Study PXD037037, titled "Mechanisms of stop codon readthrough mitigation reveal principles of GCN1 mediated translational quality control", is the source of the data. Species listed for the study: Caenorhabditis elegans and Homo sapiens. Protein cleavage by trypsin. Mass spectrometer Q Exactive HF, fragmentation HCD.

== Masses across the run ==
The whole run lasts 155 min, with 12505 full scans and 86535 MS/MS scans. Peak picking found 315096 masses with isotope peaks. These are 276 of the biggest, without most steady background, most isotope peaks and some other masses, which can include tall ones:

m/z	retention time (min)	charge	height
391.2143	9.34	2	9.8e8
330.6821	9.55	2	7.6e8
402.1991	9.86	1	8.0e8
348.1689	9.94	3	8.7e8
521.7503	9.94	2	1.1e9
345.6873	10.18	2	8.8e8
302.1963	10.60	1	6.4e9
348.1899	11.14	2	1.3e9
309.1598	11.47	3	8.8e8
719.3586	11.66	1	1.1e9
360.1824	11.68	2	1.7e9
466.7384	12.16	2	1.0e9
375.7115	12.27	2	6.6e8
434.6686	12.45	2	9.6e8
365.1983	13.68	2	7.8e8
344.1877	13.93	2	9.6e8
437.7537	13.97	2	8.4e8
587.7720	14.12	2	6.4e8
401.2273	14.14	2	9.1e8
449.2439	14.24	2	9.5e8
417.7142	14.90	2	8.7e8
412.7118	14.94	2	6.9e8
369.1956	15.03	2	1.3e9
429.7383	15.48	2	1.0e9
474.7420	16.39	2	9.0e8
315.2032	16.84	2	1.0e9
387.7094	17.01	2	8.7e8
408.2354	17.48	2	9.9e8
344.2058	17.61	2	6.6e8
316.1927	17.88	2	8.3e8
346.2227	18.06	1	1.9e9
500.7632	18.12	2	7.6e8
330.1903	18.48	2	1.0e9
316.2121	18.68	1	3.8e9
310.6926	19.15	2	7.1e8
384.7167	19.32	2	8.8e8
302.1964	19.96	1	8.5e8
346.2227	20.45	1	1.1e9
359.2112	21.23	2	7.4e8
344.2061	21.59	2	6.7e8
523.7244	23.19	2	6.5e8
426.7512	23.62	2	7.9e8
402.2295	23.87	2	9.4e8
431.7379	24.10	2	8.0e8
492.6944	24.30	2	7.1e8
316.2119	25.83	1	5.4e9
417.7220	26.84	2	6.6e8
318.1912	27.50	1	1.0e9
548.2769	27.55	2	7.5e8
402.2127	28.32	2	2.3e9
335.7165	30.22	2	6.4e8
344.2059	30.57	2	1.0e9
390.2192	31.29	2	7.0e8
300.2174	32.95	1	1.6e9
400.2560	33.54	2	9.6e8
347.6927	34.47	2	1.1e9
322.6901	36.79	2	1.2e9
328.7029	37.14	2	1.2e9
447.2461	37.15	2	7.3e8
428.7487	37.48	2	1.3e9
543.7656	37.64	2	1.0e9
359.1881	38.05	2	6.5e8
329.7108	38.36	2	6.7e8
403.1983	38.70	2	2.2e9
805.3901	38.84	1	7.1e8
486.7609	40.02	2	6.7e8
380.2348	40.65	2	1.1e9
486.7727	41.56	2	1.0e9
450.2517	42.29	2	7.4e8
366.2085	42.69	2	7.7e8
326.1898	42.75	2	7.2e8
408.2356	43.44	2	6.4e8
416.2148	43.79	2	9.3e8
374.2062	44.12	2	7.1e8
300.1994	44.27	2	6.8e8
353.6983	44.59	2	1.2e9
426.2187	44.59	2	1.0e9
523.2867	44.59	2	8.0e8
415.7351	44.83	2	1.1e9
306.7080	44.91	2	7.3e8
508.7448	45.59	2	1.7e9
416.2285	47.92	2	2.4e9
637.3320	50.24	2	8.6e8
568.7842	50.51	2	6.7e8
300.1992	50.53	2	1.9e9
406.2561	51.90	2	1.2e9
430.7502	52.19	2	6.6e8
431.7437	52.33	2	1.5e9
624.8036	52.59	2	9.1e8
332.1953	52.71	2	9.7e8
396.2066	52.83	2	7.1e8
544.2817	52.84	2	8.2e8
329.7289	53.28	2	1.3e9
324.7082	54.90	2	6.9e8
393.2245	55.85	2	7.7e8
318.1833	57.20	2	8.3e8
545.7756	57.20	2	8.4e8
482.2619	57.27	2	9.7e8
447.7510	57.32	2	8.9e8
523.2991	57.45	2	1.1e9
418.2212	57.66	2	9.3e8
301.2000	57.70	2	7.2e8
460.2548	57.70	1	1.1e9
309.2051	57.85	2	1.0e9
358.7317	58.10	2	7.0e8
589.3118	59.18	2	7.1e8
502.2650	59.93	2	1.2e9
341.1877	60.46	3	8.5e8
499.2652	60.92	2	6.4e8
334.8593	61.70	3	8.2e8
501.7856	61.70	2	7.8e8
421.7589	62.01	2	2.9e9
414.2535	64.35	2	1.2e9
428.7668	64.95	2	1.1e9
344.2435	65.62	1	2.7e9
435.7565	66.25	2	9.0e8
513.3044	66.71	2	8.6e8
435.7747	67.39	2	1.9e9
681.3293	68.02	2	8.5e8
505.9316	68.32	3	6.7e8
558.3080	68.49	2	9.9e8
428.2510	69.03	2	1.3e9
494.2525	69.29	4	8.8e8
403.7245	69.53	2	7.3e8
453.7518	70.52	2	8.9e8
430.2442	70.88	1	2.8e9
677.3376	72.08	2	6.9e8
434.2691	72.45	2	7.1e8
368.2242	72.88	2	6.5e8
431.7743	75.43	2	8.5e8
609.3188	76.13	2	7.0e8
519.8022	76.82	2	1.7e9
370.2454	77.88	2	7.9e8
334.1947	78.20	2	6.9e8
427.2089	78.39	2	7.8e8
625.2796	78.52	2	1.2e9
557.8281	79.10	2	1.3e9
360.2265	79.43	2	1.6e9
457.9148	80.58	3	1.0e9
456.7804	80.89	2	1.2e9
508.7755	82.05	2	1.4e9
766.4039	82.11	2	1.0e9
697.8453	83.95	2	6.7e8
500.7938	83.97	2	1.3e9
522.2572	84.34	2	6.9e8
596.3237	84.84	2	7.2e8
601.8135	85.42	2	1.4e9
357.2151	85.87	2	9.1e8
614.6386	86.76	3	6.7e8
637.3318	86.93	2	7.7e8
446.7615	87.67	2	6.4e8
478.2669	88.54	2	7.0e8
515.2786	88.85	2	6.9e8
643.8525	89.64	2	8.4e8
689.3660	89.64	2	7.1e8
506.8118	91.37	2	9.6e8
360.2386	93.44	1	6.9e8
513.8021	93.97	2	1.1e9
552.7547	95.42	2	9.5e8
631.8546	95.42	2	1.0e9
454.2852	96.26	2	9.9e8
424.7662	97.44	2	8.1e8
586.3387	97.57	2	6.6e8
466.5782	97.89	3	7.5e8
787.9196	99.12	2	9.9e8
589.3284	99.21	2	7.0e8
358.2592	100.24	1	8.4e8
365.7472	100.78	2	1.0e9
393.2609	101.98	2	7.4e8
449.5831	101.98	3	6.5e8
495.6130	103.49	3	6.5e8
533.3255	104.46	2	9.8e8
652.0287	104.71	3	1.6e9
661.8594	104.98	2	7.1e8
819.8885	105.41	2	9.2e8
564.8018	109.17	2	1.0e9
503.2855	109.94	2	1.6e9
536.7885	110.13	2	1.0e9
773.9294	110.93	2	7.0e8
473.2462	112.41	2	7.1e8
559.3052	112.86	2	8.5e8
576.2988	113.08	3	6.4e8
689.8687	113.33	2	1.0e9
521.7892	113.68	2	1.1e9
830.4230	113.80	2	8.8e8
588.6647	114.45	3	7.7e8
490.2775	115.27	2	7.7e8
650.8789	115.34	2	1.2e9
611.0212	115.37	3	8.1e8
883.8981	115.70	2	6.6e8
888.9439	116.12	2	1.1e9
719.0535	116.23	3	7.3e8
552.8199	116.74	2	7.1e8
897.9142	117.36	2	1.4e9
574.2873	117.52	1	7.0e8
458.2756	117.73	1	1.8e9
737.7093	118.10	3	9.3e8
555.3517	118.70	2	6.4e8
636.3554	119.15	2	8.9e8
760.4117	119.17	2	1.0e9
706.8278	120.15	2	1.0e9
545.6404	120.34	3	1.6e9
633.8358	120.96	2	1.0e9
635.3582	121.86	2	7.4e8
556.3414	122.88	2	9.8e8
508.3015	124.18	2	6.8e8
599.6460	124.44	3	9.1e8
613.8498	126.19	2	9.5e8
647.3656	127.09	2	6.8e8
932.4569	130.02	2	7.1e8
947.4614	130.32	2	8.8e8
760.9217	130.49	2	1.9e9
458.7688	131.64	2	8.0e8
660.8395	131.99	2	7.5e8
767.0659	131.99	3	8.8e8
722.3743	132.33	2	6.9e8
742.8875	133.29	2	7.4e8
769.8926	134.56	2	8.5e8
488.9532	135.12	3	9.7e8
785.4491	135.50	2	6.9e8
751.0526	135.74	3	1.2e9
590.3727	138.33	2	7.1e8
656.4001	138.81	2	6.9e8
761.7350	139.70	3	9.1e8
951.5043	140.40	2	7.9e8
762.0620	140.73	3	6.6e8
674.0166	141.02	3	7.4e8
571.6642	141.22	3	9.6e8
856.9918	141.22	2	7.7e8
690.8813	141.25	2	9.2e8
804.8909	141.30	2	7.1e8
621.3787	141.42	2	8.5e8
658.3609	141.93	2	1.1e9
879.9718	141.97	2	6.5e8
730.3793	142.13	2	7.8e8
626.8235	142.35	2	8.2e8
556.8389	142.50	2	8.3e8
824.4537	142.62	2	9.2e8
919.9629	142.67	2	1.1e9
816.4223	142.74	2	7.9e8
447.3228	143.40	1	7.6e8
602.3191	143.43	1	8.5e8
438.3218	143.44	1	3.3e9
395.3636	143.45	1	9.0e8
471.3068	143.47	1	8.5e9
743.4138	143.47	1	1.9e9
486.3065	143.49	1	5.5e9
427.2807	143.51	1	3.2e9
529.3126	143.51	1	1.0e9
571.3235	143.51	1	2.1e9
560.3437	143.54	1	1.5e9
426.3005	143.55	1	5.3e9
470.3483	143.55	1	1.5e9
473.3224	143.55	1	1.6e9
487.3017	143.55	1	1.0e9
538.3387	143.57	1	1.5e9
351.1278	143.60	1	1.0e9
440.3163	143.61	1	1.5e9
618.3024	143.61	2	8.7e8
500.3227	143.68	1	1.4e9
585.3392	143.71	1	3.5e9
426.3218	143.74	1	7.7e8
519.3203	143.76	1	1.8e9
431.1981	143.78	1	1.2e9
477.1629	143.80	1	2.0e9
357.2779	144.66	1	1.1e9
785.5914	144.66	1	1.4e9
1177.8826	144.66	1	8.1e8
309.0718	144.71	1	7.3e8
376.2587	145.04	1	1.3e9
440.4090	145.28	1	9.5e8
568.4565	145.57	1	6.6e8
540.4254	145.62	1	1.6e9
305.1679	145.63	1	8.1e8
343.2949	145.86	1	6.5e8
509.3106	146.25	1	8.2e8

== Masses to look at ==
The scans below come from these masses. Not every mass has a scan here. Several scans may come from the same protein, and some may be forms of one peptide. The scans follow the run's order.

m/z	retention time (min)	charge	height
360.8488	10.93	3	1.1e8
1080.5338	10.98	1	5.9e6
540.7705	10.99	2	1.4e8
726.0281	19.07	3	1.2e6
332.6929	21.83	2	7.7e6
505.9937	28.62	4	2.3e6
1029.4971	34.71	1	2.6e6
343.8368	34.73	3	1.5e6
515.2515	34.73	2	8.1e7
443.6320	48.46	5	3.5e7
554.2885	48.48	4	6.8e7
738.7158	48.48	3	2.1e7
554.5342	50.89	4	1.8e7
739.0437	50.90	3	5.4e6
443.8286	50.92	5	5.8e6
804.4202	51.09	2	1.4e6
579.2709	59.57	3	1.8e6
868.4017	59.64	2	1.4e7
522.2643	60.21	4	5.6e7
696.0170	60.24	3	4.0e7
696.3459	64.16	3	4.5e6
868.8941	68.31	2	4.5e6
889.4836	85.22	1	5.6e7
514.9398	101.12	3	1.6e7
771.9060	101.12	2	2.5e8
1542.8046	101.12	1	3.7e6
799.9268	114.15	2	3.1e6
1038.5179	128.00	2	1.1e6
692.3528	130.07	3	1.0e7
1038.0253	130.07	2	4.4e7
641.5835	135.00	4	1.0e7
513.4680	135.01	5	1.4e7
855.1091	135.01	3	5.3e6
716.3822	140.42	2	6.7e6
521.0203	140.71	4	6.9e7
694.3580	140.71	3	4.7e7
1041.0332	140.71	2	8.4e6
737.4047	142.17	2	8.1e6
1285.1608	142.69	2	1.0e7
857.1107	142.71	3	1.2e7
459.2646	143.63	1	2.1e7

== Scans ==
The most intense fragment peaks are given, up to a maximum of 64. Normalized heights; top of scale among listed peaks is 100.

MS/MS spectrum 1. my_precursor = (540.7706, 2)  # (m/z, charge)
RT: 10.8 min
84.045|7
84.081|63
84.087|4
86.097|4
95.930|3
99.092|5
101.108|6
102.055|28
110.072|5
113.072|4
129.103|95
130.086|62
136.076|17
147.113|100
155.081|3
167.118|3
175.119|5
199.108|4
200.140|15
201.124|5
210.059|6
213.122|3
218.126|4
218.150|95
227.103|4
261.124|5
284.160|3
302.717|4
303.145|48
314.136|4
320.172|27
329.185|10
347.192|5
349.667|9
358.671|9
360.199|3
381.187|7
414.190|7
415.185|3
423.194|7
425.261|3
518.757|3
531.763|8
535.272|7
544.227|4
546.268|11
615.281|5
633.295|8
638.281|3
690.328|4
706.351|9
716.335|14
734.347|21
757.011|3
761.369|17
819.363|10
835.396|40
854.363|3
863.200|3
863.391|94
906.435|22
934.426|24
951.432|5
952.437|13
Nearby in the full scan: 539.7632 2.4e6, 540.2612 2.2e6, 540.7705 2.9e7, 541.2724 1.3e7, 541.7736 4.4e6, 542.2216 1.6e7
Peak labels:
147.113 → y1
218.150 → y2
347.192 → y3
535.272 → y5
761.369 → y7
381.187 → y7(2+)
320.172 → b2
546.268 → b4
633.295 → b5
734.347 → b6
863.391 → b7
934.426 → b8
129.103 → y1-18
130.086 → y1-17
200.140 → y2-18
201.124 → y2-17
329.185 → y3-18
303.145 → b2-17
716.335 → b6-18
358.671 → b6-18(2+)
423.194 → b7-18(2+)
706.351 → a6
835.396 → a7
906.435 → a8
531.763 → prec-18(2+)
199.108 → PE-28 internal
227.103 → PE internal
314.136 → PES internal
415.185 → PEST internal
544.227 → PESTE internal
84.045 → Imm-E-18
84.081 → Imm-K-17
101.108 → Imm-K
102.055 → Imm-E
136.076 → Imm-Y
Interpretation: YRPESTEAK
Estimated confidence: 99%
Close rivals: -
From: Large ribosomal subunit protein eL8 (rpl-7A, Q966C6)

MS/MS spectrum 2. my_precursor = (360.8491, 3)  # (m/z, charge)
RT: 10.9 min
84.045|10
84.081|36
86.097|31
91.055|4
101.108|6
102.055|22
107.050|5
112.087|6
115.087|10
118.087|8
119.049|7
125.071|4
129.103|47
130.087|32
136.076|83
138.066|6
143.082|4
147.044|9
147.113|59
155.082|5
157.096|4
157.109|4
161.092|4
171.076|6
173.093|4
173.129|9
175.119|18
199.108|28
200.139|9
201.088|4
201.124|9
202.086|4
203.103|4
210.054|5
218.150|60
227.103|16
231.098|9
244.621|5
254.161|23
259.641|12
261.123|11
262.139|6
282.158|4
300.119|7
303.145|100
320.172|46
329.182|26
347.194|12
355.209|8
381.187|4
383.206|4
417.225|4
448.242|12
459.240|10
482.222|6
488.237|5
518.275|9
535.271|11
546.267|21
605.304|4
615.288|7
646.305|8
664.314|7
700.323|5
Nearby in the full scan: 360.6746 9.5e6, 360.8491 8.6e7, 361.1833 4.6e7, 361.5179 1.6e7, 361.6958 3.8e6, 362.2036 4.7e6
The same neutral mass as scan 1, in a different charge state and at about the same time. Recurring here: that scan's b2, b4, y1, y2, y3, y5 and y7(2+).
Peak labels:
147.113 → y1
218.150 → y2
347.194 → y3
448.242 → y4
535.271 → y5
664.314 → y6
381.187 → y7(2+)
459.240 → y8(2+)
320.172 → b2
417.225 → b3
546.267 → b4
129.103 → y1-18
130.087 → y1-17
200.139 → y2-18
201.124 → y2-17
329.182 → y3-18
646.305 → y6-18
303.145 → b2-17
615.288 → b5-18
518.275 → a4
173.093 → EA-28 internal
199.108 → PE-28 internal
201.088 → EA internal
203.103 → TE-28 internal
227.103 → PE internal
231.098 → TE internal
254.161 → RP internal
383.206 → RPE internal
84.045 → Imm-E-18
84.081 → Imm-K-17
101.108 → Imm-K
102.055 → Imm-E
112.087 → Imm-R-17
136.076 → Imm-Y
Interpretation: YRPESTEAK
Estimated confidence: 99%
Close rivals: -
From: Large ribosomal subunit protein eL8 (rpl-7A, Q966C6)

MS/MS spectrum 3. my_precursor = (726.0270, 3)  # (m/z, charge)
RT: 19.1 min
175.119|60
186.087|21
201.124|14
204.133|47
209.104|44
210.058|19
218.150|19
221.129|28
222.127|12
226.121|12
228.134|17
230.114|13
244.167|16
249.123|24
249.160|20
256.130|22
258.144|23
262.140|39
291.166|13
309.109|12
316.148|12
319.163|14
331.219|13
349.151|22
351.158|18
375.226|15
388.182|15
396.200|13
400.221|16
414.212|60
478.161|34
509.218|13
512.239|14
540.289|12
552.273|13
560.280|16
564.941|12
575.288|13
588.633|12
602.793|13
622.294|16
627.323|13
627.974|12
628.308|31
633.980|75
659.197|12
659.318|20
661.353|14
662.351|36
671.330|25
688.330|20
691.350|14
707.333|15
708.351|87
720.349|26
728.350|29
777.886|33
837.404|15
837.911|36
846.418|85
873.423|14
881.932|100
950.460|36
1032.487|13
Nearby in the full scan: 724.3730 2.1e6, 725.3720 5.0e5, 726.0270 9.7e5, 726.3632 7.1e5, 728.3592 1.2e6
Peak labels:
175.119 → y1
331.219 → y2
1032.487 → y9
552.273 → y10(2+)
602.793 → y11(2+)
671.330 → y12(2+)
728.350 → y13(2+)
777.886 → y14(2+)
846.418 → y15(2+)
881.932 → y16(2+)
950.460 → y17(2+)
633.980 → y17(3+)
688.330 → y18(3+)
414.212 → b3
837.404 → y15-18(2+)
837.911 → y15-17(2+)
873.423 → y16-17(2+)
396.200 → b3-18
691.350 → b13-18(2+)
249.160 → a2
720.349 → prec-17(3+)
230.114 → AAS internal
256.130 → ASP internal
Interpretation: IYHAHVNHTAASPSTEERR
Estimated confidence: 99%
Close rivals: -
From: Isoform b of Glycogenin-1 (gyg-1, H2KYQ5-2)

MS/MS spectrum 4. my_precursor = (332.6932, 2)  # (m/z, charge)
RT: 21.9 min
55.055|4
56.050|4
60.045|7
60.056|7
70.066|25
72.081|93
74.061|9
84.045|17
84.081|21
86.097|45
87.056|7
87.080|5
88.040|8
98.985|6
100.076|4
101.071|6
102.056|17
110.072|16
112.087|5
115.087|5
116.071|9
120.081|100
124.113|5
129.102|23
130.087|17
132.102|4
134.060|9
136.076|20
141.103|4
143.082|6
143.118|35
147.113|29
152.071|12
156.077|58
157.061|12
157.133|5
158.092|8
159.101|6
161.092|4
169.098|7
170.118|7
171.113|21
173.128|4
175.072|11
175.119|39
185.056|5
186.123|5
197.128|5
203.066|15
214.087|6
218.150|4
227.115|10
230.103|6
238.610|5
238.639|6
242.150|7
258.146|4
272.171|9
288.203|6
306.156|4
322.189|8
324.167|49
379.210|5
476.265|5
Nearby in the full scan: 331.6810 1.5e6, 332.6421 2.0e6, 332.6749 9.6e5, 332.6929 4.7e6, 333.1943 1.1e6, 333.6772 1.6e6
Peak labels:
156.077 → y1
227.115 → y2
324.167 → y3
171.113 → b2
242.150 → b3
306.156 → y3-18
143.118 → a2
70.066 → Imm-P
72.081 → Imm-V
110.072 → Imm-H
Interpretation: VAAVPAH
Estimated confidence: 90%
Close rivals: -
From: Large ribosomal subunit protein eL8 (rpl-7A, Q966C6)

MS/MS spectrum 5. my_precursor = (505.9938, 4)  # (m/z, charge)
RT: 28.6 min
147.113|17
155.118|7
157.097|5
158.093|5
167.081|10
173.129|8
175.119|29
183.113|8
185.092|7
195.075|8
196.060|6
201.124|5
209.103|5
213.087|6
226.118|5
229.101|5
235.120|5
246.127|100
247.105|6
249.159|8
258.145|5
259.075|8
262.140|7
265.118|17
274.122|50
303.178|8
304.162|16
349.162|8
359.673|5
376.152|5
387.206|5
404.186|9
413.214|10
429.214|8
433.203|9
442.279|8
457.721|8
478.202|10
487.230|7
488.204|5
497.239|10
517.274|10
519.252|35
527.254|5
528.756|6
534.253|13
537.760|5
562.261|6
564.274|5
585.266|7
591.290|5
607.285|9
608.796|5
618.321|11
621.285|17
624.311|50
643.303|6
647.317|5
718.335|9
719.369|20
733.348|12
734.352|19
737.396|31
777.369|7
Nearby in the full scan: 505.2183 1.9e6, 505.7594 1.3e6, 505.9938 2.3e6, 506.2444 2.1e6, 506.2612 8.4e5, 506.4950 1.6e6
Peak labels:
175.119 → y1
304.162 → y2
433.203 → y3
534.253 → y4
621.285 → y5
718.335 → y6
359.673 → y6(2+)
487.230 → b8(2+)
537.760 → b9(2+)
608.796 → b11(2+)
158.093 → y1-17
528.756 → b9-18(2+)
564.274 → b10-18(2+)
643.303 → b12-18(2+)
249.159 → a2
Interpretation: IYHAHVN[+0.9840]HTAASPSTEER
Estimated confidence: 85%
Close rivals: -
From: Isoform b of Glycogenin-1 (gyg-1, H2KYQ5-2)

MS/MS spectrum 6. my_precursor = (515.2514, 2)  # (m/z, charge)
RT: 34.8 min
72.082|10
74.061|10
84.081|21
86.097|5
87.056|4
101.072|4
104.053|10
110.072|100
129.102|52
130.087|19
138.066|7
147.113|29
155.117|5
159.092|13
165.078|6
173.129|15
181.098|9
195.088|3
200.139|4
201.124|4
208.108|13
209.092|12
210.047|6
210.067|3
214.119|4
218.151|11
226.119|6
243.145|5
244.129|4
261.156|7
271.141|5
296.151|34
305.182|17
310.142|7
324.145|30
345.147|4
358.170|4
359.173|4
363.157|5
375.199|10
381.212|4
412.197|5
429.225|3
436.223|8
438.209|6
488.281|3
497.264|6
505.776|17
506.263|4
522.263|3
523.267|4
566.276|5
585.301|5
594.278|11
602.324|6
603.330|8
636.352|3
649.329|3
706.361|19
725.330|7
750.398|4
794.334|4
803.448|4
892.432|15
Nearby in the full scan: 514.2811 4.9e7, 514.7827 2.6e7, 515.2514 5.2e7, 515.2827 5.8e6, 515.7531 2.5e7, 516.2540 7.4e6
Peak labels:
147.113 → y1
218.151 → y2
305.182 → y3
436.223 → y4
649.329 → y7
706.361 → y8
892.432 → y9
324.145 → b2
594.278 → b6
363.157 → b7(2+)
129.102 → y1-18
130.087 → y1-17
200.139 → y2-18
201.124 → y2-17
438.209 → y9-17(2+)
794.334 → b8-18
296.151 → a2
214.119 → GGV internal
271.141 → GGGV internal
72.082 → Imm-V
84.081 → Imm-K-17
104.053 → Imm-M
110.072 → Imm-H
159.092 → Imm-W
Interpretation: HWGGGVMSAK
Estimated confidence: 99%
Close rivals: -
From: Large ribosomal subunit protein eL8 (rpl-7A, Q966C6)

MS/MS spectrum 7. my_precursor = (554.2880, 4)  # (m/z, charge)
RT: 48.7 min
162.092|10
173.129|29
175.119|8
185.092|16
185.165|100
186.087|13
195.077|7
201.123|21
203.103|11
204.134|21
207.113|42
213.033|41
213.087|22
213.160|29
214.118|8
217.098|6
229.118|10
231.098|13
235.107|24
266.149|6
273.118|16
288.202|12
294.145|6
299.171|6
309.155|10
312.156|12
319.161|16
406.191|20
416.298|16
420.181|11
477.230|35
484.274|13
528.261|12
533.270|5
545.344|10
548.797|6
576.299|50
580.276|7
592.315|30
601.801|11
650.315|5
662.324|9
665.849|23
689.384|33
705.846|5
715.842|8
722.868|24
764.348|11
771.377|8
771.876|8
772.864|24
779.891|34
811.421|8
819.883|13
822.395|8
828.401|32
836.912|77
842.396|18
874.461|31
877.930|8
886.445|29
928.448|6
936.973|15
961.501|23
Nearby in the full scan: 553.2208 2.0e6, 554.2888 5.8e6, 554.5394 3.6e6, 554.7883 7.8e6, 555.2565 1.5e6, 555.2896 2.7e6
Peak labels:
416.298 → y3
545.344 → y4
484.274 → y7(2+)
548.797 → y8(2+)
592.315 → y9(2+)
665.849 → y10(2+)
722.868 → y11(2+)
779.891 → y12(2+)
836.912 → y13(2+)
886.445 → y14(2+)
936.973 → y15(2+)
213.160 → b2
771.377 → y12-17(2+)
828.401 → y13-17(2+)
877.930 → y14-17(2+)
928.448 → y15-17(2+)
185.165 → a2
771.876 → y12-17(2+) M+1
Interpretation: LVETVNNNFSERHEEIRK
Estimated confidence: 99%
Close rivals: -
From: Large ribosomal subunit protein eL8 (rpl-7A, Q966C6)

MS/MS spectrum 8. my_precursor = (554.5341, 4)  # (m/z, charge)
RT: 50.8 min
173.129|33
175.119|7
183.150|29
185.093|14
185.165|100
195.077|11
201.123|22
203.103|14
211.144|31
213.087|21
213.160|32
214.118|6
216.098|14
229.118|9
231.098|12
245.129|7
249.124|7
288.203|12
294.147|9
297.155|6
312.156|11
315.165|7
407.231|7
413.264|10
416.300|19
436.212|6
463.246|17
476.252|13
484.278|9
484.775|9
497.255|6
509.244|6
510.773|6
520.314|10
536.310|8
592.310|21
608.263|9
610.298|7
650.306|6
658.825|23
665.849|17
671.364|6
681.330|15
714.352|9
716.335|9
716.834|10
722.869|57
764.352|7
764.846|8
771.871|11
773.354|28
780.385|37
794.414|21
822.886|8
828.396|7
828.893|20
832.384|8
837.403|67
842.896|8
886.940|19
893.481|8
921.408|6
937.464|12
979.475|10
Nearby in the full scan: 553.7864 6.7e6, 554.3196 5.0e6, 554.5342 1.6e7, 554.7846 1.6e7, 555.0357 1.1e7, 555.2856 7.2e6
Against scan 7, this peptide measures about 0.98 Da heavier. The peaks in common include scan 7's b2, y3, y7(2+), y9(2+), y10(2+) and y11(2+). Shifted by that mass, divided by the ion's charge: scan 7's y12(2+) to 780.385, y13(2+) to 837.403, y14(2+) to 886.940, y15(2+) to 937.464.
Peak labels:
416.300 → y3
484.278 → y7(2+)
592.310 → y9(2+)
665.849 → y10(2+)
722.869 → y11(2+)
780.385 → y12(2+)
837.403 → y13(2+)
886.940 → y14(2+)
937.464 → y15(2+)
213.160 → b2
794.414 → y6-17
714.352 → y11-17(2+)
771.871 → y12-17(2+)
828.396 → y13-18(2+)
828.893 → y13-17(2+)
185.165 → a2
173.129 → TV-28 internal
201.123 → TV internal
203.103 → ET-28 internal
213.087 → ET-18 internal
214.118 → VN internal
229.118 → VE internal
231.098 → ET internal
297.155 → TVN-18 internal
315.165 → TVN internal
Interpretation: LVETVNN[+0.9840]NFSERHEEIRK
Estimated confidence: 90%
Close rivals: -
From: Large ribosomal subunit protein eL8 (rpl-7A, Q966C6)

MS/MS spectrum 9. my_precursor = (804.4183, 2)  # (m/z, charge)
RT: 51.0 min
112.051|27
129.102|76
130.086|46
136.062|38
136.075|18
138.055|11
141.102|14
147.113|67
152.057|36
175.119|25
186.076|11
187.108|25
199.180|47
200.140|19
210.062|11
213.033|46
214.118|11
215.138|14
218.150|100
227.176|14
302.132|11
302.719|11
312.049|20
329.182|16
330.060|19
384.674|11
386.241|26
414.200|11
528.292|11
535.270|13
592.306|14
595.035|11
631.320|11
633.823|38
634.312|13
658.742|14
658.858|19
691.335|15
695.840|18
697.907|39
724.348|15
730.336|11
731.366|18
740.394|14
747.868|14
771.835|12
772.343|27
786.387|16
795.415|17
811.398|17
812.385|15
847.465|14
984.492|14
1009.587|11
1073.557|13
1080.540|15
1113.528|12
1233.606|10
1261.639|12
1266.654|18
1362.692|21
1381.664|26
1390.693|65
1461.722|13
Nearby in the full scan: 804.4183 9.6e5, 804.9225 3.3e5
Against scan 1, the neutral mass is about 527.30 Da heavier. The peaks in common include that scan's y1, y2 and y5. Shifted by that mass: scan 1's b2 to 847.465 (b6 here), b4 to 1073.557 (b8 here), b6 to 1261.639 (b10 here), b7 to 1390.693 (b11 here), b8 to 1461.722 (b12 here).
Peak labels:
147.113 → y1
218.150 → y2
535.270 → y5
1080.540 → y9
1266.654 → y10
633.823 → y10(2+)
1381.664 → y11
691.335 → y11(2+)
747.868 → y12(2+)
227.176 → b2
847.465 → b6
1073.557 → b8
1261.639 → b10
631.320 → b10(2+)
1390.693 → b11
695.840 → b11(2+)
1461.722 → b12
731.366 → b12(2+)
129.102 → y1-18
130.086 → y1-17
200.140 → y2-18
329.182 → y3-18
199.180 → a2
1362.692 → a11
795.415 → prec-18(2+)
302.132 → DK[+58.0055] internal
136.075 → Imm-Y
Interpretation: LLDK[+58.0055]YRPESTEAK
Estimated confidence: 75%
Close rivals: -
From: Large ribosomal subunit protein eL8 (rpl-7A, Q966C6), if the peptide is right

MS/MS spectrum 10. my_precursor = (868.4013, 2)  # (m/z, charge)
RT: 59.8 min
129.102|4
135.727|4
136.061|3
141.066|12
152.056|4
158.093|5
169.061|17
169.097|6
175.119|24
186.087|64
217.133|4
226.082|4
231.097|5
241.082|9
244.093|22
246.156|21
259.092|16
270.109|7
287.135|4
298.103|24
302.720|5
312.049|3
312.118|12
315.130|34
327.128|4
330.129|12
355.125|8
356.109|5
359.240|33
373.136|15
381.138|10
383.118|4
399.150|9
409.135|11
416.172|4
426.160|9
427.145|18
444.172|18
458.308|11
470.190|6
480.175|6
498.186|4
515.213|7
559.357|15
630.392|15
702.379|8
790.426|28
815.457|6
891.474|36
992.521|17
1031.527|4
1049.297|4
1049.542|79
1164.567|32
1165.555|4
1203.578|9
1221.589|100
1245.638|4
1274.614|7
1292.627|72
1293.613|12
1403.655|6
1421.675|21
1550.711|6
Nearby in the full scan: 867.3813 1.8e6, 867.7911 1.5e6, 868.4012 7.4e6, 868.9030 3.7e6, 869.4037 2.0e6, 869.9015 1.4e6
Peak labels:
175.119 → y1
246.156 → y2
359.240 → y3
458.308 → y4
559.357 → y5
630.392 → y6
790.426 → y7
891.474 → y8
992.521 → y9
1049.542 → y10
1164.567 → y11
1221.589 → y12
1292.627 → y13
1421.675 → y14
1550.711 → y15
186.087 → b2
315.130 → b3
444.172 → b4
515.213 → b5
1031.527 → y10-18
1203.578 → y12-18
1274.614 → y13-18
1403.655 → y14-18
169.061 → b2-17
298.103 → b3-17
426.160 → b4-18
427.145 → b4-17
498.186 → b5-17
158.093 → a2
287.135 → a3
226.082 → NE-18 internal
231.097 → EE-28 internal
241.082 → EE-18 internal
244.093 → NE internal
259.092 → EE internal
312.118 → EEA-18 internal
330.129 → EEA internal
355.125 → NEE-18 internal
373.136 → NEE internal
Interpretation: ANEEAGDGTTC[+57.0215]ATVLAR
Estimated confidence: 99%
Close rivals: -
From: Chaperonin homolog Hsp-60, mitochondrial (hsp-60, P50140)

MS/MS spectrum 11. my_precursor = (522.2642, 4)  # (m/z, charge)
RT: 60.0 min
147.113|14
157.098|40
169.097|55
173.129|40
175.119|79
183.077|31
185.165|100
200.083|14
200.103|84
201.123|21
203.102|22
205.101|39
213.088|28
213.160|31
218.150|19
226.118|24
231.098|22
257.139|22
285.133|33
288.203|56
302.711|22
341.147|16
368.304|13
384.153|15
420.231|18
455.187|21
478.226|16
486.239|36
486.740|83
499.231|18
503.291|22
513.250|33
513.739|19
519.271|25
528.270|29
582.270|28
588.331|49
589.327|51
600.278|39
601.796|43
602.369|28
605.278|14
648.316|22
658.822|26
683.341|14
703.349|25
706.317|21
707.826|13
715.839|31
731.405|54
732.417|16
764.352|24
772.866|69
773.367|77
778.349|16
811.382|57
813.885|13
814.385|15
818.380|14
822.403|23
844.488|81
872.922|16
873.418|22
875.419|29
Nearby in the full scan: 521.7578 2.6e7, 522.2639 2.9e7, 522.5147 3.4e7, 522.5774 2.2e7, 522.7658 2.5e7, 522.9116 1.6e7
Relative to scan 7, the neutral mass is about 128.10 Da lighter. The peaks in common include scan 7's b2. Shifted by that mass, divided by the ion's charge: scan 7's y3 to 288.203 (y2 here), y7(2+) to 420.231 (y6(2+) here), y9(2+) to 528.270 (y8(2+) here), y10(2+) to 601.796 (y9(2+) here), y11(2+) to 658.822 (y10(2+) here).
Peak labels:
175.119 → y1
288.203 → y2
683.341 → y5
420.231 → y6(2+)
528.270 → y8(2+)
601.796 → y9(2+)
658.822 → y10(2+)
715.839 → y11(2+)
772.866 → y12(2+)
822.403 → y13(2+)
872.922 → y14(2+)
213.160 → b2
600.278 → b15(3+)
764.352 → y12-17(2+)
813.885 → y13-17(2+)
185.165 → a2
773.367 → y12(2+) M+1
814.385 → y13-17(2+) M+1
873.418 → y14(2+) M+1
Interpretation: LVETVNNNFSERHEEIR
Estimated confidence: 99%
Close rivals: -
From: Large ribosomal subunit protein eL8 (rpl-7A, Q966C6)

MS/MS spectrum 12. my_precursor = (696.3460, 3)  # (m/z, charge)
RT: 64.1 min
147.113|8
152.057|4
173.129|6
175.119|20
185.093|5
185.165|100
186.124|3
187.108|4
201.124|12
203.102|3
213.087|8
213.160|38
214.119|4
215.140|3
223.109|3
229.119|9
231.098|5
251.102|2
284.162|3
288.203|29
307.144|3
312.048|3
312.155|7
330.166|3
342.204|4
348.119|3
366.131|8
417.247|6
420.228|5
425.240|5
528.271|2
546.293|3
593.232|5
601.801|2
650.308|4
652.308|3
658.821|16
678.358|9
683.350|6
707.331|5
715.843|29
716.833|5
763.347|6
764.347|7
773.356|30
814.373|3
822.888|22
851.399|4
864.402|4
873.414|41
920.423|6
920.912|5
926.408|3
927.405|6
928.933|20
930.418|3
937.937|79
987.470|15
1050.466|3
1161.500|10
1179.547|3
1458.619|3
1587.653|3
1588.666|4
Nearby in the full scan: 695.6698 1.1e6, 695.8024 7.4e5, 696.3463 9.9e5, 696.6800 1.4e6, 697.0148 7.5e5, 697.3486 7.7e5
Against scan 11, this peptide measures about 0.99 Da heavier. Recurring here: that scan's y1, y2, y5, y6(2+), y8(2+), y9(2+), y10(2+) and y11(2+). Moved by the same mass, divided by the ion's charge: that scan's y12(2+) to 773.356, y13(2+) to 822.888, y14(2+) to 873.414.
Peak labels:
175.119 → y1
288.203 → y2
417.247 → y3
546.293 → y4
683.350 → y5
420.228 → y6(2+)
528.271 → y8(2+)
601.801 → y9(2+)
658.821 → y10(2+)
715.843 → y11(2+)
773.356 → y12(2+)
822.888 → y13(2+)
873.414 → y14(2+)
937.937 → y15(2+)
987.470 → y16(2+)
213.160 → b2
342.204 → b3
650.308 → y10-17(2+)
707.331 → y11-17(2+)
764.347 → y12-18(2+)
814.373 → y13-17(2+)
864.402 → y14-18(2+)
928.933 → y15-18(2+)
425.240 → b4-18
185.165 → a2
173.129 → TV-28 internal
201.124 → TV internal
203.102 → ET-28 internal
213.087 → ET-18 internal
229.119 → VE internal
231.098 → ET internal
312.155 → VET-18 internal
330.166 → VET internal
Interpretation: LVETVN[+0.9840]NNFSERHEEIR
Estimated confidence: 95%
Close rivals: -
From: Large ribosomal subunit protein eL8 (rpl-7A, Q966C6)

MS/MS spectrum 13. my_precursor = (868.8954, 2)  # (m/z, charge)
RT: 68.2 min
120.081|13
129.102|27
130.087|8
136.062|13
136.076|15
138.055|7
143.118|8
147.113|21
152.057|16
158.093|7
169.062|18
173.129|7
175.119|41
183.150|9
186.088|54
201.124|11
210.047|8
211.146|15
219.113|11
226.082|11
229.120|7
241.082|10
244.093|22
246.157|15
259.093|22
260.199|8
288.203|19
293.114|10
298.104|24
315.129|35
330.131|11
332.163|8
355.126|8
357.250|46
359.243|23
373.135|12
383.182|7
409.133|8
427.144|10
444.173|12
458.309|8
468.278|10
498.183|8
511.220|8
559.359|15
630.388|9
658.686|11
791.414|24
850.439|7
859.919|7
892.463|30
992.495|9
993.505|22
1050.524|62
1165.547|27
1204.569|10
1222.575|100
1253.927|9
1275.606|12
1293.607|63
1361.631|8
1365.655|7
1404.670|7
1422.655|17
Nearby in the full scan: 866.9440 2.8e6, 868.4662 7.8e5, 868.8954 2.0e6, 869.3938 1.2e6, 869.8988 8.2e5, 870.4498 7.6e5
Peak labels: no ion series assigned
Interpretation: not identified

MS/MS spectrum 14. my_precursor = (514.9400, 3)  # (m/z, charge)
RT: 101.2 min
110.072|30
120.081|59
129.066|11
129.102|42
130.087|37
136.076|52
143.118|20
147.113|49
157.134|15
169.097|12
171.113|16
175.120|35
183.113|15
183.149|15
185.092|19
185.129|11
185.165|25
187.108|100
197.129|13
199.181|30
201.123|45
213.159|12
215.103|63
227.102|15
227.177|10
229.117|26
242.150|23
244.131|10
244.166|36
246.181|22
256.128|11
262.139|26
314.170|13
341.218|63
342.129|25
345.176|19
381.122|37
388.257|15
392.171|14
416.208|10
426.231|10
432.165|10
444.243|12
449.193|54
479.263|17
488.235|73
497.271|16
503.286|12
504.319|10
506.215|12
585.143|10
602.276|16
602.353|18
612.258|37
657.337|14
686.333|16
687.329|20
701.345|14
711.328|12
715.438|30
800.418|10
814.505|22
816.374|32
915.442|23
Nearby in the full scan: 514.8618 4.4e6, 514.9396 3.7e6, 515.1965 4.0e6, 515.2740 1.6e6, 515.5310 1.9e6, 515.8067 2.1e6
Peak labels:
147.113 → y1
262.139 → y2
488.235 → y4
602.276 → y5
701.345 → y6
816.374 → y7
915.442 → y8
345.176 → b4
444.243 → b5
129.102 → y1-18
130.087 → y1-17
244.131 → y2-18
185.092 → b2-18
256.128 → b3-18
426.231 → b5-18
497.271 → b6-18
242.150 → AAV internal
314.170 → VDV internal
342.129 → PED internal
Interpretation: TTAAVALVDVNPEDK
Estimated confidence: 99%
Close rivals: -
From: Large ribosomal subunit protein eL8 (rpl-7A, Q966C6)

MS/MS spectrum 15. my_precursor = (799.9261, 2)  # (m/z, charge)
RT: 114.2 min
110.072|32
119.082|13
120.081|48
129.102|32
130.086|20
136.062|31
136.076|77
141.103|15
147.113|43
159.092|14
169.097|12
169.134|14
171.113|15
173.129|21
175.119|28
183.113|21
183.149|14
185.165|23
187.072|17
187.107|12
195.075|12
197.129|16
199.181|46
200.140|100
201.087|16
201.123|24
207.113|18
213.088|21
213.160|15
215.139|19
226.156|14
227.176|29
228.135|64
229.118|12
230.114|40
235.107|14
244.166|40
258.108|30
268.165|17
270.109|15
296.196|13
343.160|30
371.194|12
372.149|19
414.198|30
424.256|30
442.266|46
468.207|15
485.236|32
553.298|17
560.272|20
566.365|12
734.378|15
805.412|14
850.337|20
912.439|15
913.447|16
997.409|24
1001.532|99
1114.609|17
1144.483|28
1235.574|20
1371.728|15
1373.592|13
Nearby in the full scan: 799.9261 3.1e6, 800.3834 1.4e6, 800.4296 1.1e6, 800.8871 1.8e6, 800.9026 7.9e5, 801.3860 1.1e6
Peak labels:
147.113 → y1
244.166 → y2
442.266 → y4
734.378 → y6
805.412 → y7
1001.532 → y9
1114.609 → y10
1371.728 → y13
228.135 → b2
343.160 → b3
414.198 → b4
485.236 → b5
129.102 → y1-18
130.086 → y1-17
226.156 → y2-18
424.256 → y4-18
553.298 → y5-18
468.207 → b5-17
200.140 → a2
169.134 → PV-28 internal
171.113 → VA internal
187.072 → DA internal
197.129 → PV internal
201.123 → ID-28 internal
207.113 → AY-28 internal
229.118 → ID internal
235.107 → AY internal
258.108 → DAA internal
268.165 → PVA internal
371.194 → IDAA internal
560.272 → PVAYE internal
136.076 → Imm-Y
Interpretation: NIDAALPVAYEPTPK
Estimated confidence: 99%
Close rivals: -
From: Dolichyl-diphosphooligosaccharide--protein glycosyltransferase subunit 2 (ostd-1, P91390)

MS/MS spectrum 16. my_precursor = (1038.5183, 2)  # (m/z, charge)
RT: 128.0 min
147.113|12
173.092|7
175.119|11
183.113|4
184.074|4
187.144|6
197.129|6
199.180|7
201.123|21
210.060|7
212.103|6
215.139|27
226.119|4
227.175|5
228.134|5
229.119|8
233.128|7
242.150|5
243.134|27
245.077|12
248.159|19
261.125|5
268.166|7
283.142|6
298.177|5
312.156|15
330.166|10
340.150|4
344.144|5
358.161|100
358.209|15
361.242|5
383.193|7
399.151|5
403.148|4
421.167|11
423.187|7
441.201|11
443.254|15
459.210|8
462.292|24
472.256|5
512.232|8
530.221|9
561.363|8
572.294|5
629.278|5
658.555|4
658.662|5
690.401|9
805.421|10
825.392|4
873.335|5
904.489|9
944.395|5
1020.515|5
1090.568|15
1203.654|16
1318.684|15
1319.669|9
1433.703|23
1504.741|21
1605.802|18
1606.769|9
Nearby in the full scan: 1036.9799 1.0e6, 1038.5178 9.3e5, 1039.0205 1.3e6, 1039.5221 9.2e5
Peak labels:
147.113 → y1
248.159 → y2
361.242 → y3
462.292 → y4
561.363 → y5
690.401 → y6
805.421 → y7
904.489 → y8
1090.568 → y10
1203.654 → y11
1318.684 → y12
1433.703 → y13
1504.741 → y14
1605.802 → y15
243.134 → b2
358.161 → b3
572.294 → b5
340.150 → b3-18
215.139 → a2
330.166 → a3
173.092 → TA internal
183.113 → VT-18 internal
201.123 → VT internal
229.119 → DI internal
245.077 → ED internal
344.144 → N[+0.9840]DL internal
403.148 → TAN[+0.9840]D internal
443.254 → EVTI internal
459.210 → EDIT internal
Interpretation: IEDITAN[+0.9840]DLGEVDEVTITK
Estimated confidence: 98%
Close rivals: -
From: Chaperonin homolog Hsp-60, mitochondrial (hsp-60, P50140)

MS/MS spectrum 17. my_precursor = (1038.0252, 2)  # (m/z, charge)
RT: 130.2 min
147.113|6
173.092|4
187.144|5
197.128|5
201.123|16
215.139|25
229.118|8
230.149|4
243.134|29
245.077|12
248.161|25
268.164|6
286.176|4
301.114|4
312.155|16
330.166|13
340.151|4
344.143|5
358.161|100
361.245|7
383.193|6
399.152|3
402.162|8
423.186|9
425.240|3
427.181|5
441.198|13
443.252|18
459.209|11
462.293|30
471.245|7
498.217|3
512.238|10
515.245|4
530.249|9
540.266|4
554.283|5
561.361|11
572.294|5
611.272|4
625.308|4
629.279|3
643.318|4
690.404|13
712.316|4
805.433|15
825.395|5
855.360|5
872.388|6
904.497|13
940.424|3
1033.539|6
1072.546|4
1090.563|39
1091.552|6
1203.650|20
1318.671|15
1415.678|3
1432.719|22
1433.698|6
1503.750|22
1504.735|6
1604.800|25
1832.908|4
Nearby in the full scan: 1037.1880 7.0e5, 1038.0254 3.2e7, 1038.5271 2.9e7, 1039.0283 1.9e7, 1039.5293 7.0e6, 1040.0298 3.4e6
Compared with scan 16, the neutral mass is about 0.99 Da lighter. The peaks in common include scan 16's y4, y5, y6, y7, y8, y10, y11 and y12. Moved by the same mass: that scan's y13 to 1432.719, y14 to 1503.750, y15 to 1604.800.
Peak labels:
147.113 → y1
248.161 → y2
361.245 → y3
462.293 → y4
561.361 → y5
690.404 → y6
805.433 → y7
904.497 → y8
1033.539 → y9
1090.563 → y10
1203.650 → y11
1318.671 → y12
1432.719 → y13
1503.750 → y14
1604.800 → y15
1832.908 → y17
243.134 → b2
358.161 → b3
471.245 → b4
572.294 → b5
230.149 → y2-18
1072.546 → y10-18
1415.678 → y13-17
340.151 → b3-18
554.283 → b5-18
215.139 → a2
330.166 → a3
443.252 → a4
173.092 → TA internal
201.123 → VT internal
229.118 → DI internal
245.077 → ED internal
268.164 → ITA-18 internal
286.176 → ITA internal
301.114 → AND internal
344.143 → EVD internal
402.162 → TAND internal
459.209 → EDIT internal
Interpretation: IEDITANDLGEVDEVTITK
Estimated confidence: 99%
Close rivals: -
From: Chaperonin homolog Hsp-60, mitochondrial (hsp-60, P50140)

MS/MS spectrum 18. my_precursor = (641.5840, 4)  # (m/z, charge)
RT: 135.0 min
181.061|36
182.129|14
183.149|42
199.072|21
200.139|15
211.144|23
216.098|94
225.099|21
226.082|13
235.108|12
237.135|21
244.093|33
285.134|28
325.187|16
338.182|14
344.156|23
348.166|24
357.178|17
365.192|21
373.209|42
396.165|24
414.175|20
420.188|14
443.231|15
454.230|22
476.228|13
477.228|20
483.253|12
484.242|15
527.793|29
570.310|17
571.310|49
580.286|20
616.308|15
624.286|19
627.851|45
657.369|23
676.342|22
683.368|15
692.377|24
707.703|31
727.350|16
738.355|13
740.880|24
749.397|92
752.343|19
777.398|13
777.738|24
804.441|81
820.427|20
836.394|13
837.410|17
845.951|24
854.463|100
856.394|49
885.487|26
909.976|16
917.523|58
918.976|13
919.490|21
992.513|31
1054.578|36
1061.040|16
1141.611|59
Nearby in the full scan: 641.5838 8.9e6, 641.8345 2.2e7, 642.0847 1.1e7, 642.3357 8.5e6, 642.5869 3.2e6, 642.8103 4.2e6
Peak labels:
373.209 → y3
657.369 → y5
804.441 → y6
917.523 → y7
1054.578 → y8
527.793 → y8(2+)
1141.611 → y9
571.310 → y9(2+)
627.851 → y10(2+)
692.377 → y11(2+)
749.397 → y12(2+)
854.463 → y14(2+)
918.976 → y15(2+)
992.513 → y16(2+)
1061.040 → y17(2+)
707.703 → y17(3+)
216.098 → b2
344.156 → b3
580.286 → b5
727.350 → b6
856.394 → b7
477.228 → b8(2+)
483.253 → y4-18
484.242 → y4-17
683.368 → y11-18(2+)
740.880 → y12-17(2+)
845.951 → y14-17(2+)
909.976 → y15-18(2+)
199.072 → b2-17
420.188 → b7-17(2+)
183.149 → PL-28 internal
211.144 → PL internal
225.099 → SH internal
226.082 → NE-18 internal
237.135 → VH internal
244.093 → NE internal
285.134 → HF internal
325.187 → PLN internal
338.182 → ISH internal
357.178 → LNE internal
365.192 → QVH internal
396.165 → HFE-18 internal
414.175 → HFE internal
454.230 → EPLN internal
Interpretation: SQQVHFEPLNEISHIFRQPEK
Estimated confidence: 99%
Close rivals: -
From: Dolichyl-diphosphooligosaccharide--protein glycosyltransferase subunit 2 (ostd-1, P91390)

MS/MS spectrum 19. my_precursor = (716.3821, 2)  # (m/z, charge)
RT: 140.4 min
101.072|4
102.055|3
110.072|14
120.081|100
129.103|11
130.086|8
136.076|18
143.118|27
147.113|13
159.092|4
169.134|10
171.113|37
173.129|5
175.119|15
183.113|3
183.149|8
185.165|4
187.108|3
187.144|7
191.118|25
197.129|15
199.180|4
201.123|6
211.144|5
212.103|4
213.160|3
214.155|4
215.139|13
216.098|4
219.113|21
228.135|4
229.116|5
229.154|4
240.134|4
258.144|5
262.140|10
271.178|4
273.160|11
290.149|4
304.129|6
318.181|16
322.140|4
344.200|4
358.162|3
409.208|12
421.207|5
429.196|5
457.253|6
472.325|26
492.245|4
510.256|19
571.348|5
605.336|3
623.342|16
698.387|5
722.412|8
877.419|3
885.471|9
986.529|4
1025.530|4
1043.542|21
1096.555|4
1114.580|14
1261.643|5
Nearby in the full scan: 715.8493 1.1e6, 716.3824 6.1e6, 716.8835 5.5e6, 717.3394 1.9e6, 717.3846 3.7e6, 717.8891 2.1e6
Peak labels:
147.113 → y1
262.140 → y2
409.208 → y3
510.256 → y4
623.342 → y5
722.412 → y6
885.471 → y7
986.529 → y8
1043.542 → y9
1114.580 → y10
1261.643 → y11
171.113 → b2
318.181 → b3
129.103 → y1-18
130.086 → y1-17
492.245 → y4-18
1025.530 → y9-18
143.118 → a2
185.165 → VL-28 internal
187.144 → LT-28 internal
191.118 → AF-28 internal
197.129 → LT-18 internal
213.160 → VL internal
215.139 → LT internal
219.113 → AF internal
290.149 → AFA internal
304.129 → GTY-18 internal
322.140 → GTY internal
421.207 → GTYV internal
120.081 → Imm-F
136.076 → Imm-Y
Interpretation: VAFAGTYVLTFDK
Estimated confidence: 99%
Close rivals: -
From: Fucose-specific lectin (CELE_F52E4.5, Q20675)

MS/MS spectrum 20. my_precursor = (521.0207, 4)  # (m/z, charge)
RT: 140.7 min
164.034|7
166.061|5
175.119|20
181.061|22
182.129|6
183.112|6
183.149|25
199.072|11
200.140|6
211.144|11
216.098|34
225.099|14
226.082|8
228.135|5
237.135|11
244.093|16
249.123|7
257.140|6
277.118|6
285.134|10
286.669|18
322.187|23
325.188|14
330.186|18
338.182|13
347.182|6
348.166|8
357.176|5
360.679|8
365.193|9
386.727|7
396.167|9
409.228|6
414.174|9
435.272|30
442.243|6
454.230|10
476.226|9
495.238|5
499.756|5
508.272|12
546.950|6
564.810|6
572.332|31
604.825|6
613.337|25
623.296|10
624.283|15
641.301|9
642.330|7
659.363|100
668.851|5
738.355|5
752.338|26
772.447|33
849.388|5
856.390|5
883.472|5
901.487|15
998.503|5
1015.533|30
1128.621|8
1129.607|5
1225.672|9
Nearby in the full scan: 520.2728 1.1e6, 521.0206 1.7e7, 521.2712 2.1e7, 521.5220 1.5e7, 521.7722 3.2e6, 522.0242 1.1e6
Against scan 18, the neutral mass is about 482.25 Da lighter. Shared peaks include scan 18's b2 and b7. Moved by the same mass, divided by the ion's charge: that scan's y5 to 175.119 (y1 here), y6 to 322.187 (y2 here), y7 to 435.272 (y3 here), y8 to 572.332 (y4 here), y8(2+) to 286.669 (y4(2+) here).
Peak labels:
175.119 → y1
322.187 → y2
435.272 → y3
572.332 → y4
286.669 → y4(2+)
659.363 → y5
330.186 → y5(2+)
772.447 → y6
386.727 → y6(2+)
901.487 → y7
1015.533 → y8
508.272 → y8(2+)
1128.621 → y9
564.810 → y9(2+)
1225.672 → y10
613.337 → y10(2+)
409.228 → y10(3+)
546.950 → y13(3+)
216.098 → b2
856.390 → b7
642.330 → y5-17
883.472 → y7-18
442.243 → y7-18(2+)
998.503 → y8-17
499.756 → y8-17(2+)
604.825 → y10-17(2+)
668.851 → y11-18(2+)
199.072 → b2-17
183.149 → PL-28 internal
200.140 → QV-28 internal
211.144 → PL internal
225.099 → SH internal
226.082 → NE-18 internal
228.135 → QV internal
237.135 → VH internal
244.093 → NE internal
249.123 → FE-28 internal
257.140 → HF-28 internal
277.118 → FE internal
285.134 → HF internal
325.188 → PLN internal
338.182 → ISH internal
357.176 → LNE internal
365.193 → QVH internal
454.230 → EPLN internal
Interpretation: SQQVHFEPLNEISHIFR
Estimated confidence: 99%
Close rivals: -
From: Dolichyl-diphosphooligosaccharide--protein glycosyltransferase subunit 2 (ostd-1, P91390)

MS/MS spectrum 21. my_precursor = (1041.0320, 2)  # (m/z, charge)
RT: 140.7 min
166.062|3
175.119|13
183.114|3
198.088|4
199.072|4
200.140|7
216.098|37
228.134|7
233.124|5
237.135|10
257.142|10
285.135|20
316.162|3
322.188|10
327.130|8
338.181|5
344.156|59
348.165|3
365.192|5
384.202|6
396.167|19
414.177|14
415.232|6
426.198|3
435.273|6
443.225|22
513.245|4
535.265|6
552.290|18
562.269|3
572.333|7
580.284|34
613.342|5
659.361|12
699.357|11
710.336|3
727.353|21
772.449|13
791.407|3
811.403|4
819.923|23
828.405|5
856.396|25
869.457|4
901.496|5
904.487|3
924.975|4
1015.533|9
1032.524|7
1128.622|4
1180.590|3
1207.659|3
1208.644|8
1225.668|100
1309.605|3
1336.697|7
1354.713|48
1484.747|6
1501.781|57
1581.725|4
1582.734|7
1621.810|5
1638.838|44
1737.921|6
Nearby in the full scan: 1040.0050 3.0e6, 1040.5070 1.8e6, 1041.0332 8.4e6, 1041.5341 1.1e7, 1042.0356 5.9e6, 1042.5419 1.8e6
The same neutral mass as scan 20, in a different charge state and at about the same time. The peaks in common include scan 20's y4, y5, y6, y7, y8, y9, y10 and y10(2+).
Peak labels:
175.119 → y1
322.188 → y2
435.273 → y3
572.333 → y4
659.361 → y5
772.449 → y6
901.496 → y7
1015.533 → y8
1128.622 → y9
1225.668 → y10
613.342 → y10(2+)
1354.713 → y11
1501.781 → y12
1638.838 → y13
819.923 → y13(2+)
1737.921 → y14
869.457 → y14(2+)
216.098 → b2
344.156 → b3
443.225 → b4
580.284 → b5
727.353 → b6
856.396 → b7
1207.659 → y10-18
1208.644 → y10-17
1336.697 → y11-18
1484.747 → y12-17
1621.810 → y13-17
811.403 → y13-17(2+)
924.975 → y15-17(2+)
198.088 → b2-18
199.072 → b2-17
327.130 → b3-17
426.198 → b4-17
562.269 → b5-18
316.162 → a3
415.232 → a4
552.290 → a5
699.357 → a6
828.405 → a7
1032.524 → prec-17(2+)
200.140 → QV-28 internal
228.134 → QV internal
237.135 → VH internal
257.142 → HF-28 internal
285.135 → HF internal
338.181 → ISH internal
365.192 → QVH internal
384.202 → VHF internal
396.167 → HFE-18 internal
414.177 → HFE internal
513.245 → VHFE internal
Interpretation: SQQVHFEPLNEISHIFR
Estimated confidence: 99%
Close rivals: -
From: Dolichyl-diphosphooligosaccharide--protein glycosyltransferase subunit 2 (ostd-1, P91390)

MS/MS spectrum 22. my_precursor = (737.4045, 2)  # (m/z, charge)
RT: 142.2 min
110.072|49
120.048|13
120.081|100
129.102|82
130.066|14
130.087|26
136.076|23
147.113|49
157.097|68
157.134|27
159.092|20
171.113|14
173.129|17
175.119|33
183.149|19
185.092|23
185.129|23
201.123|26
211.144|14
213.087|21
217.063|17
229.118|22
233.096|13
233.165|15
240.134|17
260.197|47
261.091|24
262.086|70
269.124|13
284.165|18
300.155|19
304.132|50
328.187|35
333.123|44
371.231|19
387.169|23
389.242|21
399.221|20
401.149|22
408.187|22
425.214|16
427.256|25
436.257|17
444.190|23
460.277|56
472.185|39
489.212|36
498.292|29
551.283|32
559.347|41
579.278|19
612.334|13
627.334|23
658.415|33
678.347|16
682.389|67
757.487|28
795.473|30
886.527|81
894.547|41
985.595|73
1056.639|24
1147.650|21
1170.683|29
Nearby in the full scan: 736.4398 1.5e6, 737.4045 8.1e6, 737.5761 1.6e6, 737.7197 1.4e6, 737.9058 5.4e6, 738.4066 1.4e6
Peak labels:
147.113 → y1
260.197 → y2
389.242 → y3
460.277 → y4
559.347 → y5
658.415 → y6
757.487 → y7
886.527 → y8
985.595 → y9
1056.639 → y10
1170.683 → y11
157.097 → b2
304.132 → b3
489.212 → b5
130.087 → y1-17
371.231 → y3-18
240.134 → b3-64
401.149 → b4-17
425.214 → b5-64
472.185 → b5-17
129.102 → a2
171.113 → AV internal
201.123 → VE-28 internal
229.118 → VE internal
262.086 → M[+15.9949]N internal
300.155 → AVE internal
328.187 → VEV internal
333.123 → M[+15.9949]NA internal
427.256 → VEVV internal
Interpretation: GVM[+15.9949]NAVEVVVAELK
Estimated confidence: 99%
Close rivals: -
From: Chaperonin homolog Hsp-60, mitochondrial (hsp-60, P50140)

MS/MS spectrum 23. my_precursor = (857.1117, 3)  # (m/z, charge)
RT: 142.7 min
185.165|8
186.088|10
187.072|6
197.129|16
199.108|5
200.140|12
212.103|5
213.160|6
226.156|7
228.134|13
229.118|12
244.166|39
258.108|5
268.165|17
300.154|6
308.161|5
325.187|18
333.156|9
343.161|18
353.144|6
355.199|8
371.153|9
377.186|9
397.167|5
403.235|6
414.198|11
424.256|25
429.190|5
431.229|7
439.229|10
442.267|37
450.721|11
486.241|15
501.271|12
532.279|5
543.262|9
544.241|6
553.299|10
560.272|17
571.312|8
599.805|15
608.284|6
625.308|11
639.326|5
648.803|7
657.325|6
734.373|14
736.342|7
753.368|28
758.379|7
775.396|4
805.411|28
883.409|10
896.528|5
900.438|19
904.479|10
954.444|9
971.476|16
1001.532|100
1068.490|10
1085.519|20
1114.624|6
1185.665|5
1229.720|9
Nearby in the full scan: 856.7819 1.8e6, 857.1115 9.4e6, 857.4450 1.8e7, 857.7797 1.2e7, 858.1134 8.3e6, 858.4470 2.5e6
Relative to scan 15, this peptide measures about 970.48 Da heavier. Recurring here: that scan's y2, y4, y6, y7, y9 and y10.
Peak labels:
244.166 → y2
442.267 → y4
571.312 → y5
734.373 → y6
805.411 → y7
904.479 → y8
1001.532 → y9
501.271 → y9(2+)
1114.624 → y10
212.103 → b2
325.187 → b3
439.229 → b4
625.308 → b5
753.368 → b6
900.438 → b7
971.476 → b8
1085.519 → b9
226.156 → y2-18
424.256 → y4-18
553.299 → y5-18
308.161 → b3-17
608.284 → b5-17
736.342 → b6-17
883.409 → b7-17
954.444 → b8-17
1068.490 → b9-17
186.088 → AN internal
187.072 → DA internal
197.129 → PV internal
199.108 → PT internal
200.140 → IN-28 internal
228.134 → IN internal
229.118 → ID internal
258.108 → DAA internal
268.165 → PVA internal
300.154 → IDA internal
333.156 → FAN internal
343.161 → NID internal
414.198 → ANID internal
429.190 → NWQ internal
431.229 → PVAY internal
560.272 → PVAYE internal
639.326 → PINWQ internal
657.325 → PVAYEP internal
Interpretation: NPINWQFANIDAALPVAYEPTPK
Estimated confidence: 99%
Close rivals: -
From: Dolichyl-diphosphooligosaccharide--protein glycosyltransferase subunit 2 (ostd-1, P91390)

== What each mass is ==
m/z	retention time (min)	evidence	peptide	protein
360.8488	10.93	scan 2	YRPESTEAK	rpl-7A
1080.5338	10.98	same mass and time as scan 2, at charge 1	YRPESTEAK	rpl-7A
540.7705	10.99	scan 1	YRPESTEAK	rpl-7A
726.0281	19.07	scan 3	IYHAHVNHTAASPSTEERR	gyg-1
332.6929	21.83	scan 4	VAAVPAH	rpl-7A
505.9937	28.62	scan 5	IYHAHVN[+0.9840]HTAASPSTEER	gyg-1
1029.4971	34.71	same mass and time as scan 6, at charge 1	HWGGGVMSAK	rpl-7A
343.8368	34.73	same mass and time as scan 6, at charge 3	HWGGGVMSAK	rpl-7A
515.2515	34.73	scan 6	HWGGGVMSAK	rpl-7A
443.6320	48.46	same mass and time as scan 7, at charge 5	LVETVNNNFSERHEEIRK	rpl-7A
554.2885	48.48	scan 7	LVETVNNNFSERHEEIRK	rpl-7A
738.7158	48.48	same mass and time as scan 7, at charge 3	LVETVNNNFSERHEEIRK	rpl-7A
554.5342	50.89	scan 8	LVETVNN[+0.9840]NFSERHEEIRK	rpl-7A
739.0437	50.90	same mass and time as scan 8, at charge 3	LVETVNN[+0.9840]NFSERHEEIRK	rpl-7A
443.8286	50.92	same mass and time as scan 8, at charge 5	LVETVNN[+0.9840]NFSERHEEIRK	rpl-7A
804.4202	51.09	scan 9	LLDK[+58.0055]YRPESTEAK (uncertain)	rpl-7A, if the peptide is right
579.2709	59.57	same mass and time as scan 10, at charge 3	ANEEAGDGTTC[+57.0215]ATVLAR	hsp-60
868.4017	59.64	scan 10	ANEEAGDGTTC[+57.0215]ATVLAR	hsp-60
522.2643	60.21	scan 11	LVETVNNNFSERHEEIR	rpl-7A
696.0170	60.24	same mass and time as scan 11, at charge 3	LVETVNNNFSERHEEIR	rpl-7A
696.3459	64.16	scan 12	LVETVN[+0.9840]NNFSERHEEIR	rpl-7A
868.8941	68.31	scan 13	unlabelled	-
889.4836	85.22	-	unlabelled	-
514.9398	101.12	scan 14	TTAAVALVDVNPEDK	rpl-7A
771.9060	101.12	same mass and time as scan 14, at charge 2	TTAAVALVDVNPEDK	rpl-7A
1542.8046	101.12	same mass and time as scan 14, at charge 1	TTAAVALVDVNPEDK	rpl-7A
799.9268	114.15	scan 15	NIDAALPVAYEPTPK	ostd-1
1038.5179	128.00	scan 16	IEDITAN[+0.9840]DLGEVDEVTITK	hsp-60
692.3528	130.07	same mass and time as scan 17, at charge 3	IEDITANDLGEVDEVTITK	hsp-60
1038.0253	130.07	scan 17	IEDITANDLGEVDEVTITK	hsp-60
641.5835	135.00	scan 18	SQQVHFEPLNEISHIFRQPEK	ostd-1
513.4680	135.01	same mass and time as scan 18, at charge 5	SQQVHFEPLNEISHIFRQPEK	ostd-1
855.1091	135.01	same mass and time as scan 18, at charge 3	SQQVHFEPLNEISHIFRQPEK	ostd-1
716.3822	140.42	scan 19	VAFAGTYVLTFDK	Fucose-specific lectin (Q20675)
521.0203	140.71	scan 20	SQQVHFEPLNEISHIFR	ostd-1
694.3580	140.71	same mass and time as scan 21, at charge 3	SQQVHFEPLNEISHIFR	ostd-1
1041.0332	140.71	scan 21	SQQVHFEPLNEISHIFR	ostd-1
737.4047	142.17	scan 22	GVM[+15.9949]NAVEVVVAELK	hsp-60
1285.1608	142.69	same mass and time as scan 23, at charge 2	NPINWQFANIDAALPVAYEPTPK	ostd-1
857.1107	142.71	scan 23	NPINWQFANIDAALPVAYEPTPK	ostd-1
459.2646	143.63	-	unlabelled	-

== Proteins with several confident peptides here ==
- Scans 1, 2, 4, 6, 7, 8, 11, 12 and 14: 6 peptides of Large ribosomal subunit protein eL8 (rpl-7A, Q966C6). These scans cover residues 11-17, 103-111, 199-213 and 219-246 of its 265 residues. Scan 9 may belong here too.
- Scans 3 and 5: 2 peptides of Isoform b of Glycogenin-1 (gyg-1, H2KYQ5-2). These scans cover residues 237-255 of its 284 residues.
- Scans 10, 16, 17 and 22: 3 peptides of Chaperonin homolog Hsp-60, mitochondrial (hsp-60, P50140). These scans cover residues 96-112, 134-147 and 325-343 of its 568 residues.
- Scans 15, 18, 20, 21 and 23: 4 peptides of Dolichyl-diphosphooligosaccharide--protein glycosyltransferase subunit 2 (ostd-1, P91390). These scans cover residues 140-183 of its 280 residues.